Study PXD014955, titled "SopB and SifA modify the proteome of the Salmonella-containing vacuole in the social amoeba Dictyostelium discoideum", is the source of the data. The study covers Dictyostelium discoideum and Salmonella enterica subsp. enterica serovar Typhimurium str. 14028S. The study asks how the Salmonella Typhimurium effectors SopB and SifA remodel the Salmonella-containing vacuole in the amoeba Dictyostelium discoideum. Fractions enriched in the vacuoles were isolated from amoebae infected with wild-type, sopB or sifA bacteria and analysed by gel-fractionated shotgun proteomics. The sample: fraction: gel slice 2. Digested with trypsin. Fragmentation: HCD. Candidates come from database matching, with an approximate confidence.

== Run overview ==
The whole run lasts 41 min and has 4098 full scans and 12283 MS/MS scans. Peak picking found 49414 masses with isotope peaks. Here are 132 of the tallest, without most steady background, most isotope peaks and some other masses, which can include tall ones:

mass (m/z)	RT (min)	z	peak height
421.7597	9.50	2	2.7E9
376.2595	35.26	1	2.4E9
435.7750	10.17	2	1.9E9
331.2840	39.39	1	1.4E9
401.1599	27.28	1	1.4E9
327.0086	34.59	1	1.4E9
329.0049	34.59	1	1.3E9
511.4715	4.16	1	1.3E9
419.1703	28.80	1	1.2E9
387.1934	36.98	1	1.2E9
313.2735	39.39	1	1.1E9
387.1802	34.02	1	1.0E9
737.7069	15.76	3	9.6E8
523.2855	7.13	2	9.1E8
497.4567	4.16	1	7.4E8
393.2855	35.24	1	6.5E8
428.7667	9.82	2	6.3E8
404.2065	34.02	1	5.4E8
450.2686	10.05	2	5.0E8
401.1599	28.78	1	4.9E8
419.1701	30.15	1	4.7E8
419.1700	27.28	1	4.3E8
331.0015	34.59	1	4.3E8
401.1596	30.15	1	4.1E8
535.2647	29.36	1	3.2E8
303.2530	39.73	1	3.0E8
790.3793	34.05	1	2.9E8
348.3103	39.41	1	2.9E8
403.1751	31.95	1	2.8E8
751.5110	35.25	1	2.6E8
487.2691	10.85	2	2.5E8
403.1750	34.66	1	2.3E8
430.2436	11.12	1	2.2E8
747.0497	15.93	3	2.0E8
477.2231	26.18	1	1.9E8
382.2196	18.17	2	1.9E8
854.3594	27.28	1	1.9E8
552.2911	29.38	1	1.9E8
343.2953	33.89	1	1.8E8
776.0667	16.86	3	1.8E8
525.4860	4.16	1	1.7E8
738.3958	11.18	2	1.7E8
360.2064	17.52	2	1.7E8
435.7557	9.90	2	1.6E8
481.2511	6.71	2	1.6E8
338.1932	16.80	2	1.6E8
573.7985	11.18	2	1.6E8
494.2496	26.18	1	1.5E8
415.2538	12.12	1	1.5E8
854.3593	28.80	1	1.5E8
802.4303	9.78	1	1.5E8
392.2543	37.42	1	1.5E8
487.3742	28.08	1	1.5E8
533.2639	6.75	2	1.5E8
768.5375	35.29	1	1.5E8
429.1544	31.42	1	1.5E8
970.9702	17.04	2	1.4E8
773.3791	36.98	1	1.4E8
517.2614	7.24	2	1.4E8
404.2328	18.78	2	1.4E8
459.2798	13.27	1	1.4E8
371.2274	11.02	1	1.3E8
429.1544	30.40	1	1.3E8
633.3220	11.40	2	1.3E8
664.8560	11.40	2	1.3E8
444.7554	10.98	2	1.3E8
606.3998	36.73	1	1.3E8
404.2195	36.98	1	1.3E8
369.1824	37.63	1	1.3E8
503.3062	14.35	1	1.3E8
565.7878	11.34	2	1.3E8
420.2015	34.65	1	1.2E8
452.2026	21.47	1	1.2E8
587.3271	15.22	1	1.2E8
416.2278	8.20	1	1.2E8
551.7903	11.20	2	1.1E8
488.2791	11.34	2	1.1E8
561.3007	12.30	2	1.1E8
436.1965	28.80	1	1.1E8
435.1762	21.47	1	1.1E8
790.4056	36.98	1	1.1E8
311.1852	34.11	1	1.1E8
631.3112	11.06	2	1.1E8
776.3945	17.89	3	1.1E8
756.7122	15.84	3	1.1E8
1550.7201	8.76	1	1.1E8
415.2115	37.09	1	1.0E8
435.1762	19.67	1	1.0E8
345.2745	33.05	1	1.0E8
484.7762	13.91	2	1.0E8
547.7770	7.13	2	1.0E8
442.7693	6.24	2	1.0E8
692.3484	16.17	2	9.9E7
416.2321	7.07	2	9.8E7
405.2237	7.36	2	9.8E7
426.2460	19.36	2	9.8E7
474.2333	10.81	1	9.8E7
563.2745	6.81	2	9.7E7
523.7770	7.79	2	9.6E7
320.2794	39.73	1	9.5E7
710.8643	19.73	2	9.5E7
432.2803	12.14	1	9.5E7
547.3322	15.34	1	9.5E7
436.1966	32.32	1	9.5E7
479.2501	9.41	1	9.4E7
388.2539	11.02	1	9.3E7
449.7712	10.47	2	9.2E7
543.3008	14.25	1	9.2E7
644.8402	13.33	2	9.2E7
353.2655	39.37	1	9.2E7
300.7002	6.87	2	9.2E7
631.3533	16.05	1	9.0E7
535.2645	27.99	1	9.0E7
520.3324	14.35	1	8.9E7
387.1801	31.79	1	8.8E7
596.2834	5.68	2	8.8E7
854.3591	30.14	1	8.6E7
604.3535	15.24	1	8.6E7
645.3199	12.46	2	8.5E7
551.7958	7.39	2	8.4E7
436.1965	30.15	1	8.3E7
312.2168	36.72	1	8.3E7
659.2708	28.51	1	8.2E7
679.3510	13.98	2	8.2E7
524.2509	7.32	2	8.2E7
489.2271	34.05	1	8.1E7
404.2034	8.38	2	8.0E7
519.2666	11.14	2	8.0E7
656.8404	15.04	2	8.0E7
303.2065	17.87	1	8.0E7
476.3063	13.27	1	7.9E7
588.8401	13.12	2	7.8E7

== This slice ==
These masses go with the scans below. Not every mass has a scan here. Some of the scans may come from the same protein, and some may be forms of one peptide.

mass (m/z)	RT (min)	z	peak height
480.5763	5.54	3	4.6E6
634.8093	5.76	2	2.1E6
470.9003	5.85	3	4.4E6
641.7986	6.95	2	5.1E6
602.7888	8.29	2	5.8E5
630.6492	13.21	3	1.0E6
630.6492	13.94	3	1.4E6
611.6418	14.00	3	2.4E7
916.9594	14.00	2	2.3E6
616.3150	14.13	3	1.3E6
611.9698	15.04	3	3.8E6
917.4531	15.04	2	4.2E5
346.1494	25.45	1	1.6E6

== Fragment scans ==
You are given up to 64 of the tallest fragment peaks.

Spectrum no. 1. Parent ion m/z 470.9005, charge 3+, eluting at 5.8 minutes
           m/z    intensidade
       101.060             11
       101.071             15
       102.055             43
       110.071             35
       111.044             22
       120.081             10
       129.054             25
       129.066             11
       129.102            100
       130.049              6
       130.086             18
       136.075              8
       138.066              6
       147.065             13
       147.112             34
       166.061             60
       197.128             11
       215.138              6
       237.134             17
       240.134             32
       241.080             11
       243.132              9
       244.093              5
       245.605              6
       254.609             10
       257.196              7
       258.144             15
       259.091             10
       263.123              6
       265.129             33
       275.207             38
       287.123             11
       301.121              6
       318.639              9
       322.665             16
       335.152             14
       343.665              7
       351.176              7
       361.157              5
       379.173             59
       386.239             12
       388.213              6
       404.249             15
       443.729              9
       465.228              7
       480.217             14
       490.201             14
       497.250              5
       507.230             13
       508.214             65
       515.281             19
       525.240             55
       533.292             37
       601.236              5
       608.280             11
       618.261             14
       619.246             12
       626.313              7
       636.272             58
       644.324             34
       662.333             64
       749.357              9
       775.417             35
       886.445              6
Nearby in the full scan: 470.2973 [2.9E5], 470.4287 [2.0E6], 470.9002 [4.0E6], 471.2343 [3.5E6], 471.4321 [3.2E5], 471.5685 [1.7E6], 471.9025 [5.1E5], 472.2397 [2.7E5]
Peak assignments: y1 (147.112); y2 (275.207); y3 (404.249); y4 (533.292); y5 (662.333); y6 (775.417); y6²⁺ (388.213); b1 (166.061); b2 (265.129); b3 (379.173); b4 (508.214); b4²⁺ (254.609); b5 (636.272); b5²⁺ (318.639); b6 (749.357); y1-H2O (129.102); y1-NH3 (130.086); y2-H2O (257.196); y3-H2O (386.239); y4-H2O (515.281); y4-H2O²⁺ (258.144); y5-H2O (644.324); y5-H2O²⁺ (322.665); y7-NH3 (886.445); y7-NH3²⁺ (443.729); b3-H2O (361.157); b4-H2O (490.201); b4-H2O²⁺ (245.605); b5-H2O (618.261); b5-NH3 (619.246); a1 (138.066); a2 (237.134); a3 (351.176); a4 (480.217); a5 (608.280); precursor-NH3³⁺ (465.228); internal-LE-CO (215.138); internal-EE-H2O (241.080); internal-LE (243.132); internal-NE (244.093); internal-EE (259.091); immonium Q (101.071); immonium E (102.055); immonium H (110.071)
Call: (fo)-HVNEQLEEEKK (good, 90%)

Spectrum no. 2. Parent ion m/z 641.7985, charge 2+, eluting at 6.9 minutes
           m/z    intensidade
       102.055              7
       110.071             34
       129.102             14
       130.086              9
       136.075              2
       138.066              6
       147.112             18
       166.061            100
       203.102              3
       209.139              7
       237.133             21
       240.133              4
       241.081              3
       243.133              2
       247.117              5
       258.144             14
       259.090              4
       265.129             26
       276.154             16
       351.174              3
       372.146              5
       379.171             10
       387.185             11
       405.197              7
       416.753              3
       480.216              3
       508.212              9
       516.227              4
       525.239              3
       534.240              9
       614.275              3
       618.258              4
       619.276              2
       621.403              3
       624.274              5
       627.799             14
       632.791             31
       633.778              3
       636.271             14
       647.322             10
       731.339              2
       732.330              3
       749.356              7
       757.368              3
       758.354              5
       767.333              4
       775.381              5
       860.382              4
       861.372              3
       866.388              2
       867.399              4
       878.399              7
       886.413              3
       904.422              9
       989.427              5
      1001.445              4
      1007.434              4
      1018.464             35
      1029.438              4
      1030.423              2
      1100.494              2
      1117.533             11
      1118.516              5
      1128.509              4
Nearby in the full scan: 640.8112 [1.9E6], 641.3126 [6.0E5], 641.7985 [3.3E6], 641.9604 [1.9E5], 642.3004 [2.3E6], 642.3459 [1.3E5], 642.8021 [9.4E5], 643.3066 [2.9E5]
Compared with scan 1, this peptide measures about 128.10 Da lighter. Shared peaks include that scan's b1, b2, b3, b4, b5, b6 and y1. Moved by the same mass: scan 1's y3 to 276.154 (y2 here), y4 to 405.197 (y3 here), y5 to 534.240 (y4 here), y6 to 647.322 (y5 here).
Peak assignments: y1 (147.112); y2 (276.154); y3 (405.197); y4 (534.240); y5 (647.322); y6 (775.381); y7 (904.422); y8 (1018.464); y9 (1117.533); b1 (166.061); b2 (265.129); b3 (379.171); b4 (508.212); b5 (636.271); b6 (749.356); b7 (878.399); b8 (1007.434); y1-H2O (129.102); y1-NH3 (130.086); y2-H2O (258.144); y3-H2O (387.185); y4-H2O (516.227); y6-H2O (757.368); y6-NH3 (758.354); y7-H2O (886.413); y8-NH3 (1001.445); b2-H2O (247.117); b5-H2O (618.258); b6-H2O (731.339); b6-NH3 (732.330); b7-H2O (860.382); b7-NH3 (861.372); b8-H2O (989.427); a1 (138.066); a2 (237.133); a3 (351.174); a4 (480.216); precursor-H2O²⁺ (632.791); internal-EE-H2O (241.081); internal-LE (243.133); internal-EE (259.090); immonium E (102.055); immonium H (110.071)
Call: (fo)-HVNEQLEEEK (good, 85%)

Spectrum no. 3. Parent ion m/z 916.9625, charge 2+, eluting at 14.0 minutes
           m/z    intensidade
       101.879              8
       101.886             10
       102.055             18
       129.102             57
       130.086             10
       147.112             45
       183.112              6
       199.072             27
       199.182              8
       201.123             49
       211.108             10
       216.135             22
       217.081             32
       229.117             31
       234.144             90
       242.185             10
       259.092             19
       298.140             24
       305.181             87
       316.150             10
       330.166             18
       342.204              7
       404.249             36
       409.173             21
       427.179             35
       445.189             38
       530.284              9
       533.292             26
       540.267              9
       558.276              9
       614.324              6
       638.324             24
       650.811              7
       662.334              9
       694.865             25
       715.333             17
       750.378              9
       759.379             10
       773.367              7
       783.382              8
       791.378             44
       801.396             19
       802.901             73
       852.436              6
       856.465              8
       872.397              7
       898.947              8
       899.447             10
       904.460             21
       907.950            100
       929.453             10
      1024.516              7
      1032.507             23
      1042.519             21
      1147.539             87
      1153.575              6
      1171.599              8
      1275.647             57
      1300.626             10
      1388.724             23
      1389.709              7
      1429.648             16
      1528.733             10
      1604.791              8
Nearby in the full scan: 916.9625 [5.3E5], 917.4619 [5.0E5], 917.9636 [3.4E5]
Peak assignments: y1 (147.112); y2 (234.144); y3 (305.181); y4 (404.249); y5 (533.292); y6 (662.334); y7 (791.378); y8 (904.460); y9 (1032.507); y10 (1147.539); y11 (1275.647); y11²⁺ (638.324); y12 (1388.724); y12²⁺ (694.865); y13²⁺ (759.379); y14 (1604.791); y14²⁺ (802.901); y15²⁺ (852.436); b2 (229.117); b3 (316.150); b4 (445.189); b5 (558.276); b7 (801.396); b8 (929.453); b11 (1300.626); b11²⁺ (650.811); b12 (1429.648); b12²⁺ (715.333); b13 (1528.733); y1-H2O (129.102); y1-NH3 (130.086); y2-H2O (216.135); y7-H2O (773.367); y13-H2O²⁺ (750.378); b2-H2O (211.108); b3-H2O (298.140); b4-H2O (427.179); b5-H2O (540.267); b7-H2O (783.382); b9-H2O (1024.516); b10-H2O (1153.575); a1 (102.055); a2 (201.123); a5 (530.284); precursor-H2O²⁺ (907.950); internal-SE-H2O (199.072); internal-SE (217.081); internal-LK (242.185); internal-EE (259.092); internal-SEL (330.166)
Call: EVSELKDQIEEEVASK (firm, 99%)

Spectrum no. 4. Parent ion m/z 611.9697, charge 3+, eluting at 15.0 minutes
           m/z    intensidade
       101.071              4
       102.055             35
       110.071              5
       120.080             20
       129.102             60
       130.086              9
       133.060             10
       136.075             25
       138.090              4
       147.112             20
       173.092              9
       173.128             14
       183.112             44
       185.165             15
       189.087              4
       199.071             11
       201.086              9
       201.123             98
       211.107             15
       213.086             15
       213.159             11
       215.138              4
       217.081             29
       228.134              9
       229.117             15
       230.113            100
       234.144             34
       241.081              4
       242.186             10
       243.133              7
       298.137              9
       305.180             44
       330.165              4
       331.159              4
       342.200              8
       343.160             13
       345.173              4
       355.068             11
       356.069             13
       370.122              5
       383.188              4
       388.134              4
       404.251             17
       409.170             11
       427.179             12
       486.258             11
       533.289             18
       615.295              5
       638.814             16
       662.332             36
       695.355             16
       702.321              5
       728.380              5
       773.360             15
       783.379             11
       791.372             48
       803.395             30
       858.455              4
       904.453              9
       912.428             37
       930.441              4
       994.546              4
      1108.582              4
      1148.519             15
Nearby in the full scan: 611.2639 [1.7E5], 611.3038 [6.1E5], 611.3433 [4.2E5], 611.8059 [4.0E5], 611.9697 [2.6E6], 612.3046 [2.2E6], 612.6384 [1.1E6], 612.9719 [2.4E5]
Relative to scan 3, the neutral mass is about 0.98 Da heavier. Recurring here: that scan's y1, y2, y3, y4, y5, y6, y7 and y8. Moved by the same mass, divided by the ion's charge: scan 3's b8 to 930.441, y10 to 1148.519, y11²⁺ to 638.814, y12²⁺ to 695.355, y14²⁺ to 803.395.
Peak assignments: y1 (147.112); y2 (234.144); y3 (305.180); y4 (404.251); y5 (533.289); y6 (662.332); y7 (791.372); y8 (904.453); y10 (1148.519); y11²⁺ (638.814); y12²⁺ (695.355); y14²⁺ (803.395); b2 (229.117); b8 (930.441); y1-H2O (129.102); y1-NH3 (130.086); y7-H2O (773.360); b2-H2O (211.107); b3-H2O (298.137); b4-H2O (427.179); b7-H2O (783.379); b8-H2O (912.428); a1 (102.055); a2 (201.123); internal-SE-CO (189.087); internal-SE-H2O (199.071); internal-EL-CO (215.138); internal-SE (217.081); internal-LK (242.186); internal-EL (243.133); internal-SEL (330.165); internal-EEE-H2O (370.122); internal-EEE (388.134)
Call: EVSELKDQ(deam)IEEEVASK (firm, 99%)

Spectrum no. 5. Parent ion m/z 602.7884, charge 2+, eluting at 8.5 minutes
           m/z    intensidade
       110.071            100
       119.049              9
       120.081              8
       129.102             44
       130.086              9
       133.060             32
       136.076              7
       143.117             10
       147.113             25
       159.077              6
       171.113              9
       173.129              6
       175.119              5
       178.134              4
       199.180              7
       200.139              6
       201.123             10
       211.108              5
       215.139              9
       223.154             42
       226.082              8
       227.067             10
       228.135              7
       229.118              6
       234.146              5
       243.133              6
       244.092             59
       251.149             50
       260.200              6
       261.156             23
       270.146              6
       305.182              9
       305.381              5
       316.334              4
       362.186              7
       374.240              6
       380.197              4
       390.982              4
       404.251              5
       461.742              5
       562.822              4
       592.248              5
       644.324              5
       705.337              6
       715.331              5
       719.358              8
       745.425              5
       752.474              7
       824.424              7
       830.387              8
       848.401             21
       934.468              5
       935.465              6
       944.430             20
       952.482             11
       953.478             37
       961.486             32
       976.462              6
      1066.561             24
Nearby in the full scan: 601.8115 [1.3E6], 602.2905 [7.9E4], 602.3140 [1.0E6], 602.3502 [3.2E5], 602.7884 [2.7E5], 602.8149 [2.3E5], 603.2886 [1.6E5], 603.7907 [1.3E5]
Peak assignments: y1 (147.113); y2 (234.146); y3 (305.182); y4 (404.251); y6 (719.358); y7 (848.401); y8 (961.486); b2 (244.092); y1-H2O (129.102); y1-NH3 (130.086); y7-H2O (830.387); b2-H2O (226.082); b2-NH3 (227.067)
Call: DQIEE(cam)EVASK (speculative, 30%) / DQIEEE(cam)VASK (speculative, 30%) / DQIE(cam)EEVASK (speculative, 10%)
Positional isomers that this scan does not fully resolve.

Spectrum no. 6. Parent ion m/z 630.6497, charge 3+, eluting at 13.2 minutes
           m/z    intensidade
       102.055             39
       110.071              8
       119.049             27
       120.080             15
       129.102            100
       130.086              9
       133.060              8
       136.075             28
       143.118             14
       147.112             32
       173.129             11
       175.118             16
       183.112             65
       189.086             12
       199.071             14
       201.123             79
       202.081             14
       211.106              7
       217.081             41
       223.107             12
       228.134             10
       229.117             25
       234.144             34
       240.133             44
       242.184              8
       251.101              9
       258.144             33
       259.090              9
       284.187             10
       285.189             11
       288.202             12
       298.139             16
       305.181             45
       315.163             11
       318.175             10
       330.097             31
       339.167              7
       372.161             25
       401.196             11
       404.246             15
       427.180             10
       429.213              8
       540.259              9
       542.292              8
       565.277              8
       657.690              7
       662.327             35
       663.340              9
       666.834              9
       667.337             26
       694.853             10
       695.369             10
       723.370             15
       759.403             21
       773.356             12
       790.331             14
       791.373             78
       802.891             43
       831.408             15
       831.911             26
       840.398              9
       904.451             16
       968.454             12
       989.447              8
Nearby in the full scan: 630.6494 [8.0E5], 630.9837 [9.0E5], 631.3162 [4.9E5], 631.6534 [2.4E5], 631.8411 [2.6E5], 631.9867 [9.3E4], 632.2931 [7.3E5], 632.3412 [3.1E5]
Compared with scan 3, the neutral mass is about 57.02 Da heavier. The peaks in common include that scan's b2, y1, y2, y3, y4, y6, y7 and y8. Moved by the same mass, divided by the ion's charge: that scan's y11²⁺ to 666.834, y12²⁺ to 723.370, y14²⁺ to 831.408.
Peak assignments: y1 (147.112); y2 (234.144); y3 (305.181); y4 (404.246); y6 (662.327); y7 (791.373); y8 (904.451); y11²⁺ (666.834); y12²⁺ (723.370); y14²⁺ (831.408); b2 (229.117); y1-H2O (129.102); y1-NH3 (130.086); y5-H2O²⁺ (258.144); y7-H2O (773.356); b2-H2O (211.106); b3-H2O (298.139); b4-H2O (427.180); b5-H2O (540.259); b7-H2O (840.398); b8-H2O (968.454); a1 (102.055); a2 (201.123); internal-SE-CO (189.086); internal-SE-H2O (199.071); internal-SE (217.081); internal-LK (242.184); internal-EE (259.090); internal-LKD(cam)Q (542.292); y14²⁺ 13C (831.911)
Call: EVSELKD(cam)QIEEEVASK (tentative, 55%) / EVSELK(cam)DQIEEEVASK (speculative, 20%)
Positional isomers that this scan does not fully resolve.

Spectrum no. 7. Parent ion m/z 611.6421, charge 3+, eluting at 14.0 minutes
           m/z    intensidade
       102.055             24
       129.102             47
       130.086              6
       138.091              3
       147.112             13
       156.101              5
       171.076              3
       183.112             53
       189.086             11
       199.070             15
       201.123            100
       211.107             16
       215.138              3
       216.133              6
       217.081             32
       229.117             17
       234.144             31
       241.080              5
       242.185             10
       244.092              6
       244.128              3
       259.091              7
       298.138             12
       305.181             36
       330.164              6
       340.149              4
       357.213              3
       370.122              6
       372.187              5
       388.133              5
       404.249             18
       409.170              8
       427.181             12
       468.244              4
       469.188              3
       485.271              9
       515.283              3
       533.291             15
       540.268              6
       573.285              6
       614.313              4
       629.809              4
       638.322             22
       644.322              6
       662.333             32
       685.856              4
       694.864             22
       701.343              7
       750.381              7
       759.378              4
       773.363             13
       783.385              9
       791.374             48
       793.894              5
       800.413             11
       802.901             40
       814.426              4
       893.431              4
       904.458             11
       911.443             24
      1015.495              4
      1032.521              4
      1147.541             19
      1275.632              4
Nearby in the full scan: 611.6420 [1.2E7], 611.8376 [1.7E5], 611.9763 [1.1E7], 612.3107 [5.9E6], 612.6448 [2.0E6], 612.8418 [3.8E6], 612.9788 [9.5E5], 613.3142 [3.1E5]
The same neutral mass as scan 3, at another charge and at about the same time. The peaks in common include scan 3's y8, y9, y10, y11, y11²⁺, y12²⁺, y13²⁺ and y14²⁺.
Peak assignments: y1 (147.112); y2 (234.144); y3 (305.181); y4 (404.249); y5 (533.291); y6 (662.333); y7 (791.374); y8 (904.458); y9 (1032.521); y10 (1147.541); y11 (1275.632); y11²⁺ (638.322); y12²⁺ (694.864); y13²⁺ (759.378); y14²⁺ (802.901); b2 (229.117); y1-H2O (129.102); y1-NH3 (130.086); y2-H2O (216.133); y5-H2O (515.283); y6-H2O (644.322); y7-H2O (773.363); y9-NH3 (1015.495); y11-NH3²⁺ (629.809); y12-H2O²⁺ (685.856); y13-H2O²⁺ (750.381); y14-H2O²⁺ (793.894); b2-H2O (211.107); b3-H2O (298.138); b4-H2O (427.181); b5-H2O (540.268); b7-H2O (783.385); b8-H2O (911.443); a1 (102.055); a2 (201.123); internal-SE-CO (189.086); internal-SE-H2O (199.070); internal-SE (217.081); internal-EE-H2O (241.080); internal-LK (242.185); internal-DQ (244.092); internal-KD (244.128); internal-EE (259.091); internal-SEL (330.164); internal-LKD (357.213); internal-EEE-H2O (370.122); internal-KDQ (372.187); internal-EEE (388.133); internal-LKDQ (485.271)
Call: EVSELKDQIEEEVASK (firm, 99%)

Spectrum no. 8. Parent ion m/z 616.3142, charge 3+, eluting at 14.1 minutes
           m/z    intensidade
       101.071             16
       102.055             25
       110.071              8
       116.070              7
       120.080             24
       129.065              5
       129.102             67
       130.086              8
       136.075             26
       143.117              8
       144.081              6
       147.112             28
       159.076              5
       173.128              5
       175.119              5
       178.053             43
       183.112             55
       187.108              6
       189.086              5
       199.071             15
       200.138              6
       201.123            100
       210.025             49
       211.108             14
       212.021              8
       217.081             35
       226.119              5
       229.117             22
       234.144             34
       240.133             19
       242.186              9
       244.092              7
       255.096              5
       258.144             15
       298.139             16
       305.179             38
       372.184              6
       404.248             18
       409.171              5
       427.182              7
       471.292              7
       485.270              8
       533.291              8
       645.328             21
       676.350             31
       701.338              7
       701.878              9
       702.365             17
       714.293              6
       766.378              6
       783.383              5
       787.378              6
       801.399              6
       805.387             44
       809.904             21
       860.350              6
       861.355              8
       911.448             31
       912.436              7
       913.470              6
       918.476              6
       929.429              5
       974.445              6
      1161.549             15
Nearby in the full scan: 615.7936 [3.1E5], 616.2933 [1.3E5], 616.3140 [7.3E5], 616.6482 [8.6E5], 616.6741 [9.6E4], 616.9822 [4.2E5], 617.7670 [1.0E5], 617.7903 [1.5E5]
Against scan 3, the neutral mass is about 14.01 Da heavier. Shared peaks include that scan's b2, b7, y1, y2, y3, y4 and y5. Shifted by that mass, divided by the ion's charge: that scan's y6 to 676.350, y7 to 805.387, y8 to 918.476, y10 to 1161.549, y11²⁺ to 645.328.
Peak assignments: y1 (147.112); y2 (234.144); y3 (305.179); y4 (404.248); y5 (533.291); y6 (676.350); y7 (805.387); y8 (918.476); y10 (1161.549); y11²⁺ (645.328); y12²⁺ (701.878); y13²⁺ (766.378); y14²⁺ (809.904); b2 (229.117); b7 (801.399); y1-H2O (129.102); y1-NH3 (130.086); y5-H2O²⁺ (258.144); y7-H2O (787.378); b2-H2O (211.108); b3-H2O (298.139); b4-H2O (427.182); b7-H2O (783.383); b8-H2O (911.448); b8-NH3 (912.436); a1 (102.055); a2 (201.123); internal-AS (159.076); internal-VS (187.108); internal-SE-CO (189.086); internal-SE-H2O (199.071); internal-SE (217.081); internal-LK (242.186); internal-DQ (244.092); internal-KDQ (372.184); internal-LKDQ (485.270); immonium Q (101.071)
Call: EVSELKDQIEE(me)EVASK (good, 85%)

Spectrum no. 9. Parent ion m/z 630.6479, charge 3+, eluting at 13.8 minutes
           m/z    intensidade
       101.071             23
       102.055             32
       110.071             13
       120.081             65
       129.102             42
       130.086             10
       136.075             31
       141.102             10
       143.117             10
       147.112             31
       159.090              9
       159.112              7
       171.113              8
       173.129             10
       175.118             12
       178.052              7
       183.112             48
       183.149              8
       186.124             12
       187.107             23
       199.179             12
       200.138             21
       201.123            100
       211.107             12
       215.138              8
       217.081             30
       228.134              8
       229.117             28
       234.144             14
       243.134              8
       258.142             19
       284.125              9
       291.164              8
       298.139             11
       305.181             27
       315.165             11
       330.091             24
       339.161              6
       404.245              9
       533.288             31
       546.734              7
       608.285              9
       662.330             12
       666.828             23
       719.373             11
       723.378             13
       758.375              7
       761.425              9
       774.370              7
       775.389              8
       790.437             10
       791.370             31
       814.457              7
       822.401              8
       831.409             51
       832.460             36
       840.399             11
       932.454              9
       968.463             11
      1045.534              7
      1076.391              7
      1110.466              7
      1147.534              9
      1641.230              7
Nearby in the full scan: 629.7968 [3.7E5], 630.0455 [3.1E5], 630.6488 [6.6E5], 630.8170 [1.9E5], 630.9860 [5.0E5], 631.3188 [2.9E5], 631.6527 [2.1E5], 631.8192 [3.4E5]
Against scan 3, this peptide measures about 57.01 Da heavier. Shared peaks include that scan's y1, y2, y3, y4, y5, y6, y7 and y10. Moved by the same mass, divided by the ion's charge: that scan's y11²⁺ to 666.828, y12²⁺ to 723.378, y14²⁺ to 831.409.
Peak assignments: y1 (147.112); y2 (234.144); y3 (305.181); y4 (404.245); y5 (533.288); y6 (662.330); y7 (791.370); y10 (1147.534); y11²⁺ (666.828); y12²⁺ (723.378); y14²⁺ (831.409); b2 (229.117); y1-H2O (129.102); y1-NH3 (130.086); y5-H2O²⁺ (258.142); y14-H2O²⁺ (822.401); b2-H2O (211.107); b3-H2O (298.139); b7-H2O (840.399); b8-H2O (968.463); a1 (102.055); a2 (201.123); internal-VA-CO (143.117); internal-VS-CO (159.112); internal-VA (171.113); internal-VS (187.107); internal-EL-CO (215.138); internal-SE (217.081); internal-EL (243.134); immonium Q (101.071)
Call: EVSELK(cam)DQIEEEVASK (tentative, 60%) / EVSELKD(cam)QIEEEVASK (speculative, 15%)
Positional isomers that this scan does not fully resolve.

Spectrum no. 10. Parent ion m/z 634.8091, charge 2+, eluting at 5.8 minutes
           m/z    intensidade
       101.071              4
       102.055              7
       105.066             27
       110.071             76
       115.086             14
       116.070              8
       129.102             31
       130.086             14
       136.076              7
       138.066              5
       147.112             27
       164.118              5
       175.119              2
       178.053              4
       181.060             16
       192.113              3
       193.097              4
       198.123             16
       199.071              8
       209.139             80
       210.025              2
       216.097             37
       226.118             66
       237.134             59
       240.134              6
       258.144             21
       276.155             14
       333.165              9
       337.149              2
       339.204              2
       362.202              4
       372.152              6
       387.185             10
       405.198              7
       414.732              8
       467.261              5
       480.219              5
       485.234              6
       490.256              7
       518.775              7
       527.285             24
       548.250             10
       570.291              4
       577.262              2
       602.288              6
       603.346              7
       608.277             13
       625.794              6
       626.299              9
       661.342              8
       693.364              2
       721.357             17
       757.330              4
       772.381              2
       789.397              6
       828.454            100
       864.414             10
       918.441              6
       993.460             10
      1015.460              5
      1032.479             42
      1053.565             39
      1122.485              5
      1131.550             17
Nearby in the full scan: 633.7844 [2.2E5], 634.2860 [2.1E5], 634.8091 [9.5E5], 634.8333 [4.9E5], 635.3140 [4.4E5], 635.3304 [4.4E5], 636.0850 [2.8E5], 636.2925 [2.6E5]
Compared with scan 2, this peptide measures about 13.98 Da lighter. Recurring here: that scan's y1, y2 and y3. Moved by the same mass: scan 2's b7 to 864.414, b8 to 993.460.
Peak assignments: y1 (147.112); y2 (276.155); y3 (405.198); y4 (548.250); y5 (661.342); y6 (789.397); y7 (918.441); y8 (1032.479); y9 (1131.550); b2 (237.134); b4 (480.219); b5 (608.277); b6 (721.357); b7 (864.414); b8 (993.460); y1-H2O (129.102); y1-NH3 (130.086); y2-H2O (258.144); y3-H2O (387.185); y8-NH3 (1015.460); b3-H2O (333.165); a2 (209.139); a6 (693.364); precursor-H2O²⁺ (625.794); precursor-NH3²⁺ (626.299); internal-NEQ (372.152); internal-NEQL (485.234); immonium Q (101.071); immonium E (102.055); immonium H (110.071)
Call: HVNEQLE(me)EEK (good, 90%)

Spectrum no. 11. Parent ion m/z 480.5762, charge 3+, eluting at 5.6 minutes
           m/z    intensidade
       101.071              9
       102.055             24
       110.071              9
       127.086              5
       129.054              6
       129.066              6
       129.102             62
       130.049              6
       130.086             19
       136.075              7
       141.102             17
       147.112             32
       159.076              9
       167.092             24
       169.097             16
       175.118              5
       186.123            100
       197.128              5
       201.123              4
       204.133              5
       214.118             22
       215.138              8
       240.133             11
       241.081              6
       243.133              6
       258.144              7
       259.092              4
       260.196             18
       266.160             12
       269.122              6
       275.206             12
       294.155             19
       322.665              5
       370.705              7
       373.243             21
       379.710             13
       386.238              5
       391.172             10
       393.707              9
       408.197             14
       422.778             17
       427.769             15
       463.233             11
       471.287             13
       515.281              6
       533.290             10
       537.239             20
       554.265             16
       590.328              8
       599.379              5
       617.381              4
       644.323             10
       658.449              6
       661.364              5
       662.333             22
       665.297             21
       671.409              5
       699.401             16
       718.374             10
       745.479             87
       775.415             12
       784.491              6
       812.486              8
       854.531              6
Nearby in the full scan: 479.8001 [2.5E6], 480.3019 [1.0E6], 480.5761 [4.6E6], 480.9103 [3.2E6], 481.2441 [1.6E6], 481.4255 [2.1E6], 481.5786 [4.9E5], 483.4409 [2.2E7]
Peak assignments: y1 (147.112); y2 (275.206); y4 (533.290); y5 (662.333); y6 (775.415); b2 (294.155); b3 (408.197); b4 (537.239); b4²⁺ (269.122); b5 (665.297); y1-H2O (129.102); y1-NH3 (130.086); y3-H2O (386.238); y4-H2O (515.281); y4-H2O²⁺ (258.144); y5-H2O (644.323); y5-H2O²⁺ (322.665); b3-NH3 (391.172); a1 (167.092); a2 (266.160); immonium Q (101.071); immonium E (102.055); immonium H (110.071)
Call: (cam)-HVNEQLEEEKK (tentative, 50%) / H(cam)VNEQLEEEKK (speculative, 25%)
Positional isomers that this scan does not fully resolve.

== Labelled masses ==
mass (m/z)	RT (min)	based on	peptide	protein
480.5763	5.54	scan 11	(cam)-HVNEQLEEEKK (only a guess)	mhcA, if the peptide is right
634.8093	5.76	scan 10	HVNEQLE(me)EEK	mhcA
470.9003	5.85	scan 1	(fo)-HVNEQLEEEKK	mhcA
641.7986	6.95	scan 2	(fo)-HVNEQLEEEK	mhcA
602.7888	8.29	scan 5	DQIEE(cam)EVASK (only a guess)	mhcA, if the peptide is right
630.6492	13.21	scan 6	EVSELKD(cam)QIEEEVASK (uncertain)	mhcA, if the peptide is right
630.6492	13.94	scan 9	EVSELK(cam)DQIEEEVASK (uncertain)	mhcA, if the peptide is right
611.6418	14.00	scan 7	EVSELKDQIEEEVASK	mhcA
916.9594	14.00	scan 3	EVSELKDQIEEEVASK	mhcA
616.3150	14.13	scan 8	EVSELKDQIEE(me)EVASK	mhcA
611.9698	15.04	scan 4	EVSELKDQ(deam)IEEEVASK	mhcA
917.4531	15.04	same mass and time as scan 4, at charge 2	EVSELKDQ(deam)IEEEVASK	mhcA
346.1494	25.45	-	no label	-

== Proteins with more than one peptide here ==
- Scans 1, 2, 3, 4, 7, 8 and 10: 3 peptides of Myosin-2 heavy chain (mhcA, P08799). These scans cover residues 1294-1304 and 1319-1334 of its 2116 residues. Scans 5, 6, 9 and 11 may belong here too.